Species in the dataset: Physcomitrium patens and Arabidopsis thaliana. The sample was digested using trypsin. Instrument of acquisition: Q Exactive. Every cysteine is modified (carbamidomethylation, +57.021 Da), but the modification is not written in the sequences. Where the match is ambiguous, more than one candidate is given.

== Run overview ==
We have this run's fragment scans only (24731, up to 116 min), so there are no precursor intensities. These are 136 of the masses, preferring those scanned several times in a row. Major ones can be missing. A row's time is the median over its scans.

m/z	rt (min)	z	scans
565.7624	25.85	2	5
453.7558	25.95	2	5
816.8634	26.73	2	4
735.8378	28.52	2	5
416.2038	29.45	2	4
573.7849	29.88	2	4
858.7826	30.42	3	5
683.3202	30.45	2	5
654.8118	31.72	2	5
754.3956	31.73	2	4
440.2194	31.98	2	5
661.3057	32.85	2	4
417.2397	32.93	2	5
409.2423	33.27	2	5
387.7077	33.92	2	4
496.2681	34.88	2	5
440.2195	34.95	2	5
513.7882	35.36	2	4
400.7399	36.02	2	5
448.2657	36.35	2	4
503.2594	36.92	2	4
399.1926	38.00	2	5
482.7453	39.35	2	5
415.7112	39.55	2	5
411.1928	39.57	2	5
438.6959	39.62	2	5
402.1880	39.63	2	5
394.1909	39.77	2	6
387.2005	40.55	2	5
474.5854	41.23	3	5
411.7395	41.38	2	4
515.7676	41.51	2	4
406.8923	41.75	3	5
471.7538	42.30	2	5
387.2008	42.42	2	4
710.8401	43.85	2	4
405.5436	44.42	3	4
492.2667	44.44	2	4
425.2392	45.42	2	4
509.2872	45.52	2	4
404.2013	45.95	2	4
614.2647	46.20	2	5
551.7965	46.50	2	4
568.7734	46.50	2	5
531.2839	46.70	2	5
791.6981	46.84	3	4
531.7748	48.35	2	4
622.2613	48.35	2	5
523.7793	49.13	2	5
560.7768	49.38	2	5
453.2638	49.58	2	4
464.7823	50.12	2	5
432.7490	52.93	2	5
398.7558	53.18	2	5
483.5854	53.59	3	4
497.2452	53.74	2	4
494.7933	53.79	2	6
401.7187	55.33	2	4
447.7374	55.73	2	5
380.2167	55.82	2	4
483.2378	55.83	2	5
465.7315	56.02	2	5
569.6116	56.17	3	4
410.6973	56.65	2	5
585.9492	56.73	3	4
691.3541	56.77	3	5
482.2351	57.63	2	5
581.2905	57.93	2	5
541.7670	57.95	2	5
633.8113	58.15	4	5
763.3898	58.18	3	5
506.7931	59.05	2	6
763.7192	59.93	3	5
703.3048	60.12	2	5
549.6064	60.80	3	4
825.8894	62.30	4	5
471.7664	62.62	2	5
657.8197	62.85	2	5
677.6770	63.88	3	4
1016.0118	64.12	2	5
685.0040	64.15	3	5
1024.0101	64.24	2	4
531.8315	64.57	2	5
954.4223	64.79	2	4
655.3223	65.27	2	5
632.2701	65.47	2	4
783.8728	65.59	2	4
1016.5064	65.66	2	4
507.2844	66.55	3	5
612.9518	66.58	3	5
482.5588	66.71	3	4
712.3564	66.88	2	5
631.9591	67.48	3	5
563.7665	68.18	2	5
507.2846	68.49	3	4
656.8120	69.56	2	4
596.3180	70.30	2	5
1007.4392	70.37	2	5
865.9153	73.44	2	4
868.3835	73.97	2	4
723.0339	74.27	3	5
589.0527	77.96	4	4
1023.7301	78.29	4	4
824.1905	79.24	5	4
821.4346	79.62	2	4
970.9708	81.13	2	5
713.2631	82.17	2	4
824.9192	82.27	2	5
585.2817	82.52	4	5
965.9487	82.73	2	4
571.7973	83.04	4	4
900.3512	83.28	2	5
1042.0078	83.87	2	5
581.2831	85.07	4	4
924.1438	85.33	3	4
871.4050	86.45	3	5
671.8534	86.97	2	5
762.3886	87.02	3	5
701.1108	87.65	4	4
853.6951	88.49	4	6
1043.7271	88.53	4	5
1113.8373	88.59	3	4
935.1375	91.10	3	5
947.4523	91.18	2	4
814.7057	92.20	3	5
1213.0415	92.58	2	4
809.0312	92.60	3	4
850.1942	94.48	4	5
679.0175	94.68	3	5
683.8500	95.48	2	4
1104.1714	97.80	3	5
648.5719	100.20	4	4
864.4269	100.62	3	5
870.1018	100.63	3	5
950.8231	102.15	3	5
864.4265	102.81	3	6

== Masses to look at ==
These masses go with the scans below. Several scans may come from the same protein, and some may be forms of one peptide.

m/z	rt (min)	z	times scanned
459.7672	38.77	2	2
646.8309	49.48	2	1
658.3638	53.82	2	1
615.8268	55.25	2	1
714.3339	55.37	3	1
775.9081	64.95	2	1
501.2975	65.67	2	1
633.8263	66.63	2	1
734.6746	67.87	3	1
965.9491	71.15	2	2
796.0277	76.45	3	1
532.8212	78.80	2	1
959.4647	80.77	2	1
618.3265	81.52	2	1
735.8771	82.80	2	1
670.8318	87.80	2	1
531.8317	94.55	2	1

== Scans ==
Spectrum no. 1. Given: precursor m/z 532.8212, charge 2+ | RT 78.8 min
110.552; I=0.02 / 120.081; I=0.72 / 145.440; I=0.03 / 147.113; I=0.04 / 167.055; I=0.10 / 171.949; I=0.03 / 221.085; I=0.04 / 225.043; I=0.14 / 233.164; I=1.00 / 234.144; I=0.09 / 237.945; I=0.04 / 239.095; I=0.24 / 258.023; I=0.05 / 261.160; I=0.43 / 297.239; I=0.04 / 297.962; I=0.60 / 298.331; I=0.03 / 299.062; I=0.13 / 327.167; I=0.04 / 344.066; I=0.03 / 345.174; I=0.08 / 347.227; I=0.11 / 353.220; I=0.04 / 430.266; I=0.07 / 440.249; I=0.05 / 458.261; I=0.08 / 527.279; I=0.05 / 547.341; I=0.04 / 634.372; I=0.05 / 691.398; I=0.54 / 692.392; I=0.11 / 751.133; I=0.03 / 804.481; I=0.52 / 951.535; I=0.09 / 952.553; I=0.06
Explained peaks: y1 +K (147.113) | y2 +S (234.144) | y3 +L (347.227) | y5 +SL (547.341) | y6 +S (634.372) | y7 +G (691.398) | y8 +I (804.481) | y9 +F (951.535) | b2 +LF (261.160) | a2 (233.164) | IGSS internal (345.174) | imm F (120.081)
Ranked matches: {"LFIGSSLLSK": "firm, 99%"}

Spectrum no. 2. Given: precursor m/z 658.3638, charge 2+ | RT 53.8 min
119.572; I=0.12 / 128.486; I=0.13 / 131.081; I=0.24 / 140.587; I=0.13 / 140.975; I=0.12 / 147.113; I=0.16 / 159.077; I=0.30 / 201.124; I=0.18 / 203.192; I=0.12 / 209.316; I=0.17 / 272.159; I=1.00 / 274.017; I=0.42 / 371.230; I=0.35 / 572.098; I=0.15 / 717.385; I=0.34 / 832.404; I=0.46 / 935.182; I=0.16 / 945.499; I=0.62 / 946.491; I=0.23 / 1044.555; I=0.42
Explained peaks: y1 +K (147.113) | y6 (717.385) | y7 +D (832.404) | y8 +L (945.499) | y9 +V (1044.555) | b2 +SA (159.077) | b3 +L (272.159) | b4 +V (371.230) | a2 (131.081)
Ranked matches: {"SALVLDADRVEK": "firm, 99%"}

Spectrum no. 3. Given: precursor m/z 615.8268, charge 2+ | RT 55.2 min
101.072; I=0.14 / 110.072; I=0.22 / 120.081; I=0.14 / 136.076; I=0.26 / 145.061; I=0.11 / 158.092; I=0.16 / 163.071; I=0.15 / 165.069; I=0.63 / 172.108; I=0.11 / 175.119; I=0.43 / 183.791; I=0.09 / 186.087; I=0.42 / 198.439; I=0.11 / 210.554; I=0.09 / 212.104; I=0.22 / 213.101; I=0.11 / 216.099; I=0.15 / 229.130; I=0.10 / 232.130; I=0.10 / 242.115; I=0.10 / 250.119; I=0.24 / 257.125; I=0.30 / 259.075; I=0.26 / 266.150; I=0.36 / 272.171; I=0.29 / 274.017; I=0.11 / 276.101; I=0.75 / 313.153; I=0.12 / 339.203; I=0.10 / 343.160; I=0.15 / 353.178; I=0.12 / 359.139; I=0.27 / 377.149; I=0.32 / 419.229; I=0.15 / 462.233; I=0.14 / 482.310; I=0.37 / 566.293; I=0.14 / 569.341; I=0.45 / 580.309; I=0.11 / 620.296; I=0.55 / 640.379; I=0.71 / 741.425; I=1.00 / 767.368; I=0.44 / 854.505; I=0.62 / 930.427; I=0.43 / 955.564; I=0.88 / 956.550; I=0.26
Explained peaks: y1 +R (175.119) | y2 +P (272.171) | y4 +PI (482.310) | y5 +S (569.341) | y6 +A (640.379) | y7 +T (741.425) | y8 +L (854.505) | y9 +T (955.564) | b2 +M[Oxidation]Q (276.101) | b3 +T (377.149) | y1-NH3 (158.092) | b2-CH4SO (212.104) | b2-NH3 (259.075) | b3-CH4SO (313.153) | b3-H2O (359.139) | imm Q (101.072)
Ranked matches: {"M[Oxidation]QTLTASPIPR": "firm, 99%"}

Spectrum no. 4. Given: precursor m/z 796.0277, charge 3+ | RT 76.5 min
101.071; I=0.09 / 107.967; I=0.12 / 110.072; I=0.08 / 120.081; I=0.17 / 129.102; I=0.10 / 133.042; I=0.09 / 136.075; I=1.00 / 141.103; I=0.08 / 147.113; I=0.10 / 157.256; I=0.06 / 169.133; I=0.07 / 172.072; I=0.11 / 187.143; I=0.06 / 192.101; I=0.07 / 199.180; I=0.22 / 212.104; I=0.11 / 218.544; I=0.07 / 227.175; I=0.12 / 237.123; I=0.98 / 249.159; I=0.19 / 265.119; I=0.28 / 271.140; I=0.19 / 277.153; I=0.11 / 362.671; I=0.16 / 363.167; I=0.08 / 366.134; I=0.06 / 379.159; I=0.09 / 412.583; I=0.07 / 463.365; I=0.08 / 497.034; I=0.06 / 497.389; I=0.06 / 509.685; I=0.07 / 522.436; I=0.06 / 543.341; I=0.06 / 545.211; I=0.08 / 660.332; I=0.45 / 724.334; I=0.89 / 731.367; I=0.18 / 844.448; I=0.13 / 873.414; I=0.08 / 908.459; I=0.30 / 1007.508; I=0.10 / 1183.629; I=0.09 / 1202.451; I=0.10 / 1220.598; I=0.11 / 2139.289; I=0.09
Explained peaks: y1 +K (147.113) | y6 (724.334) | y6^2+ (362.671) | y8 +IA (908.459) | y15^2+ (873.414) | b2 +TY (265.119) | b3 +N (379.159) | y1-H2O (129.102) | y6-CH4SO (660.332) | y7-CH4SO (731.367) | a2 (237.123) | LY-CO internal (249.159) | LY internal (277.153) | imm F (120.081) | imm Y (136.075)
Ranked matches: {"TYNFDNM[Oxidation]KDGLYIAPAFM[Oxidation]DK": "speculative, 35%", "something else": "fair, 65%"}

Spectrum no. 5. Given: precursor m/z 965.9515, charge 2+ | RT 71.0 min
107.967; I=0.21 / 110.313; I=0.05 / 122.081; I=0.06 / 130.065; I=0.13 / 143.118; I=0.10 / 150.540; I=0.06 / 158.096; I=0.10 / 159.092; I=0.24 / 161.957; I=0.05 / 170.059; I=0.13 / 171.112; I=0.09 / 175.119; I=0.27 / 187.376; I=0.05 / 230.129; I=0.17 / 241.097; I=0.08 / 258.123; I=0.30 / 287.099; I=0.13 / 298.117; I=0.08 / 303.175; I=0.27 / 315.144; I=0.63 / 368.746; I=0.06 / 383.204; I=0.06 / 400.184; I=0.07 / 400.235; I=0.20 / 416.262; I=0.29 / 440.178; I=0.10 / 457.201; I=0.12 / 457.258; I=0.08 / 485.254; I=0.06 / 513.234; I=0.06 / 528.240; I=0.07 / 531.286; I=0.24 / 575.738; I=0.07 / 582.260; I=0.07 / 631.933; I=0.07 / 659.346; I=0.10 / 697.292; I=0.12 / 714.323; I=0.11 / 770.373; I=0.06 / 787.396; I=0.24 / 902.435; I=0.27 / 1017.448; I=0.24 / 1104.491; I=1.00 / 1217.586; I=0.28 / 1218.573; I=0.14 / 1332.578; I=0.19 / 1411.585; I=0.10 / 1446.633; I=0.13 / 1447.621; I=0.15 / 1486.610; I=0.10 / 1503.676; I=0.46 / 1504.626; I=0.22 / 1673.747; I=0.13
Explained peaks: y1 +R (175.119) | y2 +Q (303.175) | y3 +I (416.262) | y4 +D (531.286) | y5 +Q (659.346) | y6 +Q (787.396) | y7 +D (902.435) | y8 +D (1017.448) | y9 +S (1104.491) | y10 +I (1217.586) | y11 +D (1332.578) | y12 +N (1446.633) | y13 +G (1503.676) | y15 +GL (1673.747) | b2 +WA (258.123) | b3 +G (315.144) | b5 +LG (485.254) | b7 +ND (714.323) | y6-NH3 (770.373) | b6-NH3 (582.260) | b7-NH3 (697.292) | a2 (230.129) | a5 (457.258) | GL-CO internal (143.118) | GL internal (171.112) | GND internal (287.099) | LGND internal (400.184) | imm W (159.092)
Ranked matches: {"WAGLGNDISDDQQDIQR": "firm, 99%"}

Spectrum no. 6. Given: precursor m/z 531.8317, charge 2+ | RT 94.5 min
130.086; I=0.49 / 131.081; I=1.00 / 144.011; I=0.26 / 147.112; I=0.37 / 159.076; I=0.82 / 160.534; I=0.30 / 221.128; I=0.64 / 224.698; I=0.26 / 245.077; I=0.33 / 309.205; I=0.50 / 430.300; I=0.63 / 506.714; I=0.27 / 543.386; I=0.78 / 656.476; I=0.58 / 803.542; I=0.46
Explained peaks: y1 +K (147.112) | y4 +GLL (430.300) | y5 +L (543.386) | y6 +L (656.476) | y7 +F (803.542) | b2 +SA (159.076) | y1-NH3 (130.086) | a2 (131.081)
Ranked matches: {"SATFLLGLLK": "firm, 99%"}

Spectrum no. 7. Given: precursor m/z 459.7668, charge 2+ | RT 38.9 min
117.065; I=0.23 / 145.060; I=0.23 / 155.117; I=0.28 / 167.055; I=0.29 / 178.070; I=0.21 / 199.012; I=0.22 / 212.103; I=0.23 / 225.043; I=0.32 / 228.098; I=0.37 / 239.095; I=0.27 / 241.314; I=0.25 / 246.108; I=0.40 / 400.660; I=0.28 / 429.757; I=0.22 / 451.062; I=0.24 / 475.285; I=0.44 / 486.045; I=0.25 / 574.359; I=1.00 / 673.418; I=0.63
Explained peaks: y5 (475.285) | y6 +V (574.359) | y7 +V (673.418) | b2 +SG (145.060) | b3 +T (246.108) | b3-H2O (228.098) | a2 (117.065)
Ranked matches: {"SGTVVGTAVK": "good, 90%"}

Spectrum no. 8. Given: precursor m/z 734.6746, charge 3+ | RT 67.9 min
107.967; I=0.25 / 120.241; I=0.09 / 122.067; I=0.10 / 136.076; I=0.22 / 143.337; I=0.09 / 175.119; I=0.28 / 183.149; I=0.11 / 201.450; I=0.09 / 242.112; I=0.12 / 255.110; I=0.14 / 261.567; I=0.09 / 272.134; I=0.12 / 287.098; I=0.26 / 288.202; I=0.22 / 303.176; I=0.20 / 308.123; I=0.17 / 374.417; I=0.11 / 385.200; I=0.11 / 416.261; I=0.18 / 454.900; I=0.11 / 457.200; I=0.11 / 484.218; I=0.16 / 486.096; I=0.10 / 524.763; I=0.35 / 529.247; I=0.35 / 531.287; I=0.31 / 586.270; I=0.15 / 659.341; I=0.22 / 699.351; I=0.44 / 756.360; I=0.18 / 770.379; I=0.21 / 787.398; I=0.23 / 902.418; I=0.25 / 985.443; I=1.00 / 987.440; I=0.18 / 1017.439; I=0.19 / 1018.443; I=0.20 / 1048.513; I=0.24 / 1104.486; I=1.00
Against scan 5, the neutral mass is about 271.11 Da heavier. Shared peaks include that scan's y2, y3, y4, y5, y6, y7, y8 and y9. Shifted by that mass: that scan's b2 to 529.247 (b4 here), b3 to 586.270 (b5 here), b7 to 985.443 (b9 here).
Explained peaks: y1 +R (175.119) | y2 +Q (303.176) | y3 +I (416.261) | y4 +D (531.287) | y5 +Q (659.341) | y6 +Q (787.398) | y7 +D (902.418) | y8 +D (1017.439) | y9 +S (1104.486) | b2 +DR (272.134) | b4 +WA (529.247) | b5 +G (586.270) | b6 +L (699.351) | b9 +GND (985.443) | y6-NH3 (770.379) | y6-H2O^2+ (385.200) | b2-NH3 (255.110) | b9-H2O^2+ (484.218) | GND internal (287.098) | y8 isotope (1018.443)
Ranked matches: {"DRWAGLGNDISDDQQDIQR": "firm, 99%"}

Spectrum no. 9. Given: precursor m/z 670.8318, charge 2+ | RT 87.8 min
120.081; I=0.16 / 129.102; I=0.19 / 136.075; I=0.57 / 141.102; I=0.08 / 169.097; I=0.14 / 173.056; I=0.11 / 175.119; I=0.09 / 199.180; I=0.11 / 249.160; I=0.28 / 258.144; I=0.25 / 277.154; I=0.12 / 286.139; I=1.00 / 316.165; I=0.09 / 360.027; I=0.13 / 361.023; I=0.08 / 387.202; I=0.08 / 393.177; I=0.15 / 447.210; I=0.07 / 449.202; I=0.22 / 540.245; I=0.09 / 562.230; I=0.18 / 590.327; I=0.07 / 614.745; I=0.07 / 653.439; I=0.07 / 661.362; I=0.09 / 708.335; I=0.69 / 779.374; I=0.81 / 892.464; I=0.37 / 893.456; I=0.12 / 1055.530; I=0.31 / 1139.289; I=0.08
Explained peaks: y3 +MDK (393.177) | y4 +F (540.245) | y6 +PA (708.335) | y7 +A (779.374) | y8 +I (892.464) | y9 +Y (1055.530) | b2 +DG (173.056) | b3 +L (286.139) | b4 +Y (449.202) | y1-H2O (129.102) | a3 (258.144) | AP-CO internal (141.102) | AP internal (169.097) | LY-CO internal (249.160) | LY internal (277.154) | PAF internal (316.165) | APAF internal (387.202) | PAFMD internal (562.230) | imm F (120.081) | imm Y (136.075)
Ranked matches: {"DGLYIAPAFMDK": "firm, 99%"}

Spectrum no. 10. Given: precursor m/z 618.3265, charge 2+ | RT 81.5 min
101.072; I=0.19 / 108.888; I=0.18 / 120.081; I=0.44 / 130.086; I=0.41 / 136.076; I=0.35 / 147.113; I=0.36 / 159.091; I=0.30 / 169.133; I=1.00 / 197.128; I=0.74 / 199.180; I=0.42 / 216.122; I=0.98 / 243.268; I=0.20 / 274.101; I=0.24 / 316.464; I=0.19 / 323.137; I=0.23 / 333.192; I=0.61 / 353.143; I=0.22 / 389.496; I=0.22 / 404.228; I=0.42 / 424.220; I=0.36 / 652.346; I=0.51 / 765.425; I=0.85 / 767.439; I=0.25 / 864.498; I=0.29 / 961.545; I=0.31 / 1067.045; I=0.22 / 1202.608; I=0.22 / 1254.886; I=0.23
Explained peaks: y1 +K (147.113) | y2 +W (333.192) | y3 +A (404.228) | y5 +TF (652.346) | y6 +I (765.425) | y7 +V (864.498) | y8 +P (961.545) | b3 +EGS (274.101) | y1-NH3 (130.086) | b4-H2O (353.143) | PV-CO internal (169.133) | PV internal (197.128) | imm F (120.081) | imm W (159.091)
Ranked matches: {"EGSPVITFAWK as its M+1 isotope": "firm, 99%"}

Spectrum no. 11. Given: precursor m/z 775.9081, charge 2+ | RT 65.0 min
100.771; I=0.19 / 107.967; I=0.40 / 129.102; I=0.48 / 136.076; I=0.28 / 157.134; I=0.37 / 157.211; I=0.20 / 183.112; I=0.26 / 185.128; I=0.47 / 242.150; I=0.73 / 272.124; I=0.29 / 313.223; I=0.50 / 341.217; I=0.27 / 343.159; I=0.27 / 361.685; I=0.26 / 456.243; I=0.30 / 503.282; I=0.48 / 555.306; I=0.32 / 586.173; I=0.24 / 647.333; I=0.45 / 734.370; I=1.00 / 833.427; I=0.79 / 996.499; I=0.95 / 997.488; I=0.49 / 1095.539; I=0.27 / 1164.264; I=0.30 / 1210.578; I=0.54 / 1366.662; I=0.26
Explained peaks: y5 (503.282) | y7 +GS (647.333) | y8 +S (734.370) | y9 +V (833.427) | y10 +Y (996.499) | y12 +DV (1210.578) | y14 +GV (1366.662) | b2 +LA (185.128) | b3 +G (242.150) | b4 +V (341.217) | b5 +D (456.243) | b6 +V (555.306) | y1-H2O (129.102) | a2 (157.134) | a4 (313.223) | GVD internal (272.124) | AGVD internal (343.159) | imm Y (136.076)
Ranked matches: {"LAGVDVYVSGSPTASK": "firm, 99%"}

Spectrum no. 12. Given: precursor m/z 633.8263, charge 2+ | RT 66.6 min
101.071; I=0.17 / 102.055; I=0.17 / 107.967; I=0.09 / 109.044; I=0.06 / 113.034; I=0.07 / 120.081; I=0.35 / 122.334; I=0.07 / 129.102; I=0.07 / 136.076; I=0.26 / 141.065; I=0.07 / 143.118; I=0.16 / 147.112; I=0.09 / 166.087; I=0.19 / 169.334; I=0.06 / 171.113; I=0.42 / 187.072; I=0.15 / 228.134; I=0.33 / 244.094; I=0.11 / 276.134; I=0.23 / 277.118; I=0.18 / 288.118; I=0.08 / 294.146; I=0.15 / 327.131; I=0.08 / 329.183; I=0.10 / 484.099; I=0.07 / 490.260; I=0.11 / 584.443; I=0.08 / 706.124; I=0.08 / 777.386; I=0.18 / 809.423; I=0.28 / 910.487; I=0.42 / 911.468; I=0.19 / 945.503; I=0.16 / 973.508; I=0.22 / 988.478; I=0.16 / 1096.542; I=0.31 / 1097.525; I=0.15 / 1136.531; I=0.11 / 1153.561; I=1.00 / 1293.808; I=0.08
Explained peaks: y1 +F (166.087) | y2 +Q (294.146) | y4 +PV (490.260) | y6 +YR (809.423) | y7 +T (910.487) | y9 +GE (1096.542) | y10 +G (1153.561) | b2 +IG (171.113) | b3 +G (228.134) | b7 (777.386) | b9 +PV (973.508) | y2-H2O (276.134) | y2-NH3 (277.118) | y10-NH3 (1136.531) | a2 (143.118) | GE internal (187.072) | GGE internal (244.094) | GET internal (288.118) | imm Q (101.071) | imm E (102.055) | imm F (120.081) | imm Y (136.076)
Ranked matches: {"IGGETYRPVQF": "firm, 99%"}

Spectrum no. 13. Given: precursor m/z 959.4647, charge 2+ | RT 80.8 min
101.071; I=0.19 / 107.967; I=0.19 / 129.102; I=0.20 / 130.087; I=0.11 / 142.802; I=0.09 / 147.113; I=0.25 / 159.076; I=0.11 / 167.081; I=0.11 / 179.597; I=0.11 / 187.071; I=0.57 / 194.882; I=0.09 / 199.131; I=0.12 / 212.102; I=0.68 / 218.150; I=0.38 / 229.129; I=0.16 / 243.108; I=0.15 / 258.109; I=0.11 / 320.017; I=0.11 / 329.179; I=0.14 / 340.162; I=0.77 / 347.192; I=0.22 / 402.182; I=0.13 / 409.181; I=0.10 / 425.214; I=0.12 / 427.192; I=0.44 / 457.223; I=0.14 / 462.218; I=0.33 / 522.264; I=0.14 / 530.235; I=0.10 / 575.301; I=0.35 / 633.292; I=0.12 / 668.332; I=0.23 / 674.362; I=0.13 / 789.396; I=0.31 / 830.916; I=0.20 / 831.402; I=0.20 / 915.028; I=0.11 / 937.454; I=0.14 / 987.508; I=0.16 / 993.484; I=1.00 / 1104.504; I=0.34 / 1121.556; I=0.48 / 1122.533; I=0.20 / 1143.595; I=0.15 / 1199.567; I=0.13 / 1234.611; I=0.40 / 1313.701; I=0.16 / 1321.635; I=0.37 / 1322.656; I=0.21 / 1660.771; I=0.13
Explained peaks: y1 +K (147.113) | y2 +A (218.150) | y3 +E (347.192) | y4 +D (462.218) | y5 +I (575.301) | y6 +V (674.362) | y7 +D (789.396) | y9 +GF (993.484) | y10 +Q (1121.556) | y11 +L (1234.611) | y15^2+ (830.916) | b2 +DA (187.071) | b3 +A (258.109) | y1-H2O (129.102) | y1-NH3 (130.087) | y3-H2O (329.179) | y10-NH3 (1104.504) | a2 (159.076) | PN internal (212.102) | NQ internal (243.108) | PNQ internal (340.162) | PNQS internal (427.192) | PNQSLQ internal (668.332) | imm Q (101.071)
Ranked matches: {"DAAPNQSLQGFDVIDEAK": "firm, 99%"}

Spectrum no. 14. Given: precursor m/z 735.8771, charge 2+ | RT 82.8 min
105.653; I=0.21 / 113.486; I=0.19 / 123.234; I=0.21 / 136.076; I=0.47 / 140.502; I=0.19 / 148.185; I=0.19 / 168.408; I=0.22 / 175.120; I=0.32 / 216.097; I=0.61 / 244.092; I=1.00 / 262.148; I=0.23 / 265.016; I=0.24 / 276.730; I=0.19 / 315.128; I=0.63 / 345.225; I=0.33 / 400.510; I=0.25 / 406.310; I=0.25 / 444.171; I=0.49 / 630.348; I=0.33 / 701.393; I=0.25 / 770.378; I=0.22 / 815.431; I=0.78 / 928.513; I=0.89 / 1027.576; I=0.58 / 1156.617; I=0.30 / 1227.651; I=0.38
Explained peaks: y1 +R (175.120) | y3 +AV (345.225) | y6 +VAD (630.348) | y7 +A (701.393) | y8 +N (815.431) | y9 +L (928.513) | y10 +V (1027.576) | y11 +E (1156.617) | y12 +A (1227.651) | b2 +NE (244.092) | b3 +A (315.128) | b4 +E (444.171) | b7 +VLN (770.378) | a2 (216.097)
Ranked matches: {"NEAEVLNAVADAVR": "firm, 99%"}

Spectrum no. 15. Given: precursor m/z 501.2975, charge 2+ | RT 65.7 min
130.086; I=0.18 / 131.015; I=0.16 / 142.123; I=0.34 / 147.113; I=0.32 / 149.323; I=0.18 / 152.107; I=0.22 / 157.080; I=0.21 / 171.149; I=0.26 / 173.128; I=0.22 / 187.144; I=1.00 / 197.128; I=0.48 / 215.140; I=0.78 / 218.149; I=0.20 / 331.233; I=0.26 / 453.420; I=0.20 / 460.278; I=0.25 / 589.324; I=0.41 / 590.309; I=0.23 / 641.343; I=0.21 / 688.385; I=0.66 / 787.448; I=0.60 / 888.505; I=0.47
Explained peaks: y1 +K (147.113) | y2 +A (218.149) | y3 +L (331.233) | y4 +E (460.278) | y5 +E (589.324) | y6 +V (688.385) | y7 +V (787.448) | y8 +T (888.505) | b2 +LT (215.140) | y1-NH3 (130.086) | b2-H2O (197.128) | a2 (187.144)
Ranked matches: {"LTVVEELAK": "firm, 99%"}

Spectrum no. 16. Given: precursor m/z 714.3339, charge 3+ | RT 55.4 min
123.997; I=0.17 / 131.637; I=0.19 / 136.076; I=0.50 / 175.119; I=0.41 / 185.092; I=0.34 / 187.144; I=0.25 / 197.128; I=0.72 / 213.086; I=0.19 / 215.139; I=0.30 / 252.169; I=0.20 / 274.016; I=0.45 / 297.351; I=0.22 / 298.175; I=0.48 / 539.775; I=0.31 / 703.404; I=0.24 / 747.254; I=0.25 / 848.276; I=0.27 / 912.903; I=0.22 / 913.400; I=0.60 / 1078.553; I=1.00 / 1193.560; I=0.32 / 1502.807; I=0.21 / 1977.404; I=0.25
Explained peaks: y1 +R (175.119) | y4^2+ +SLK (252.169) | y6 +AE (703.404) | y9 +PDY (1078.553) | y9^2+ (539.775) | y10 +D (1193.560) | y16^2+ (912.903) | b2 +LT (215.139) | b2-H2O (197.128) | b3-H2O (298.175) | a2 (187.144) | PS internal (185.092) | DP internal (213.086) | imm Y (136.076) | y16^2+ isotope (913.400)
Ranked matches: {"LTTPSDANM[Oxidation]DPDYAESLKR as its M+1 isotope": "fair, 75%", "LTTP[Oxidation]SDANMDPDYAESLKR as its M+1 isotope": "speculative, 10%", "something else": "speculative, 15%"}
Positional isomers that this scan does not fully resolve.

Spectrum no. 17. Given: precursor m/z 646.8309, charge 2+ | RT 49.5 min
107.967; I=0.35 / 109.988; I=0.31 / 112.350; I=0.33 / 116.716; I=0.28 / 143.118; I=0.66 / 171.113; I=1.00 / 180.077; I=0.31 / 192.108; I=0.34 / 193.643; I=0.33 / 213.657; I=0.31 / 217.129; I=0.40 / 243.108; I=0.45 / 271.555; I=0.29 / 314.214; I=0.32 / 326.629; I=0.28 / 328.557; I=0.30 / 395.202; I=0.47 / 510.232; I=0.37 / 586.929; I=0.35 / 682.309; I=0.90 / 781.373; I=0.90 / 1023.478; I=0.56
Explained peaks: y3 +GYR (395.202) | y4 +N[Deamidated] (510.232) | y6 +AT (682.309) | y7 +V (781.373) | y9 +NQ (1023.478) | b2 +AV (171.113) | a2 (143.118) | NQ internal (243.108)
Ranked matches: {"AVVNQVATN[Deamidated]GYR": "firm, 99%"}

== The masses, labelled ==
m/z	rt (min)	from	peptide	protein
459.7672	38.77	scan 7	SGTVVGTAVK	Uncharacterized protein (A0A2K1JDS1)
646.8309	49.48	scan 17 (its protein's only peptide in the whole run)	AVVNQVATN[Deamidated]GYR	Ribosomal eL28/Mak16 domain-containing protein (A0A2K1JH76) (rests on one peptide)
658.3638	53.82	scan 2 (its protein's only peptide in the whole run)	SALVLDADRVEK	Large ribosomal subunit protein bL31c (A0A7I4DJV1) (rests on one peptide)
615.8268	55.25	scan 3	M[Oxidation]QTLTASPIPR	Galactose oxidase-like Early set domain-containing protein (A9S6X9)
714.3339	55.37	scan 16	LTTPSDANM[Oxidation]DPDYAESLKR as its M+1 isotope (site uncertain)	Peroxidase (A0A2K1IYM6)
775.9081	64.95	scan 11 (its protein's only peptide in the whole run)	LAGVDVYVSGSPTASK	Dienelactone hydrolase domain-containing protein (A0A2K1IWC1) (rests on one peptide)
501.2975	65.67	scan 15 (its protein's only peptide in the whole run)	LTVVEELAK	Apoptosis inhibitor 5 (A0A7I4D9Z4) (rests on one peptide)
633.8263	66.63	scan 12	IGGETYRPVQF	Carbonic anhydrase (A0A7I4FIW7)
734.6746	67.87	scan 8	DRWAGLGNDISDDQQDIQR	Ribulose bisphosphate carboxylase/oxygenase activase, chloroplastic (A0A2K1JCZ6)
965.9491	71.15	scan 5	WAGLGNDISDDQQDIQR	Ribulose bisphosphate carboxylase/oxygenase activase, chloroplastic (A0A2K1JCZ6)
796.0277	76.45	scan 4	TYNFDNM[Oxidation]KDGLYIAPAFM[Oxidation]DK (only a guess)	Ribulose bisphosphate carboxylase/oxygenase activase, chloroplastic (A0A2K1JCZ6), if the peptide is right
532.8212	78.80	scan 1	LFIGSSLLSK	rps15
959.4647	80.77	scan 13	DAAPNQSLQGFDVIDEAK	Peroxidase (A0A2K1IYM6)
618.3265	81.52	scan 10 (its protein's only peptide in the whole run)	EGSPVITFAWK as its M+1 isotope	Uncharacterized protein (A0A2K1JLH8) (rests on one peptide)
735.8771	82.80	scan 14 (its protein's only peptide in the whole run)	NEAEVLNAVADAVR	L-gulonolactone oxidase (A0A2K1KXQ7) (rests on one peptide)
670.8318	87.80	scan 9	DGLYIAPAFMDK	Ribulose bisphosphate carboxylase/oxygenase activase, chloroplastic (A0A2K1JCZ6)
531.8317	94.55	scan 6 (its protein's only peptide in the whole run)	SATFLLGLLK	Uncharacterized protein (A0A2K1JTM7) (rests on one peptide)

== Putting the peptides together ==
- Scans 5, 8 and 9: 3 peptides of Ribulose bisphosphate carboxylase/oxygenase activase, chloroplastic (LOC112292188, A0A2K1JCZ6). These scans cover residues 71-89 and 131-142 of its 447 residues. Scan 4 may belong here too.
- Scans 13 and 16: 2 peptides of Peroxidase (LOC112295827, A0A2K1IYM6). These scans cover residues 94-111 and 212-230 of its 323 residues.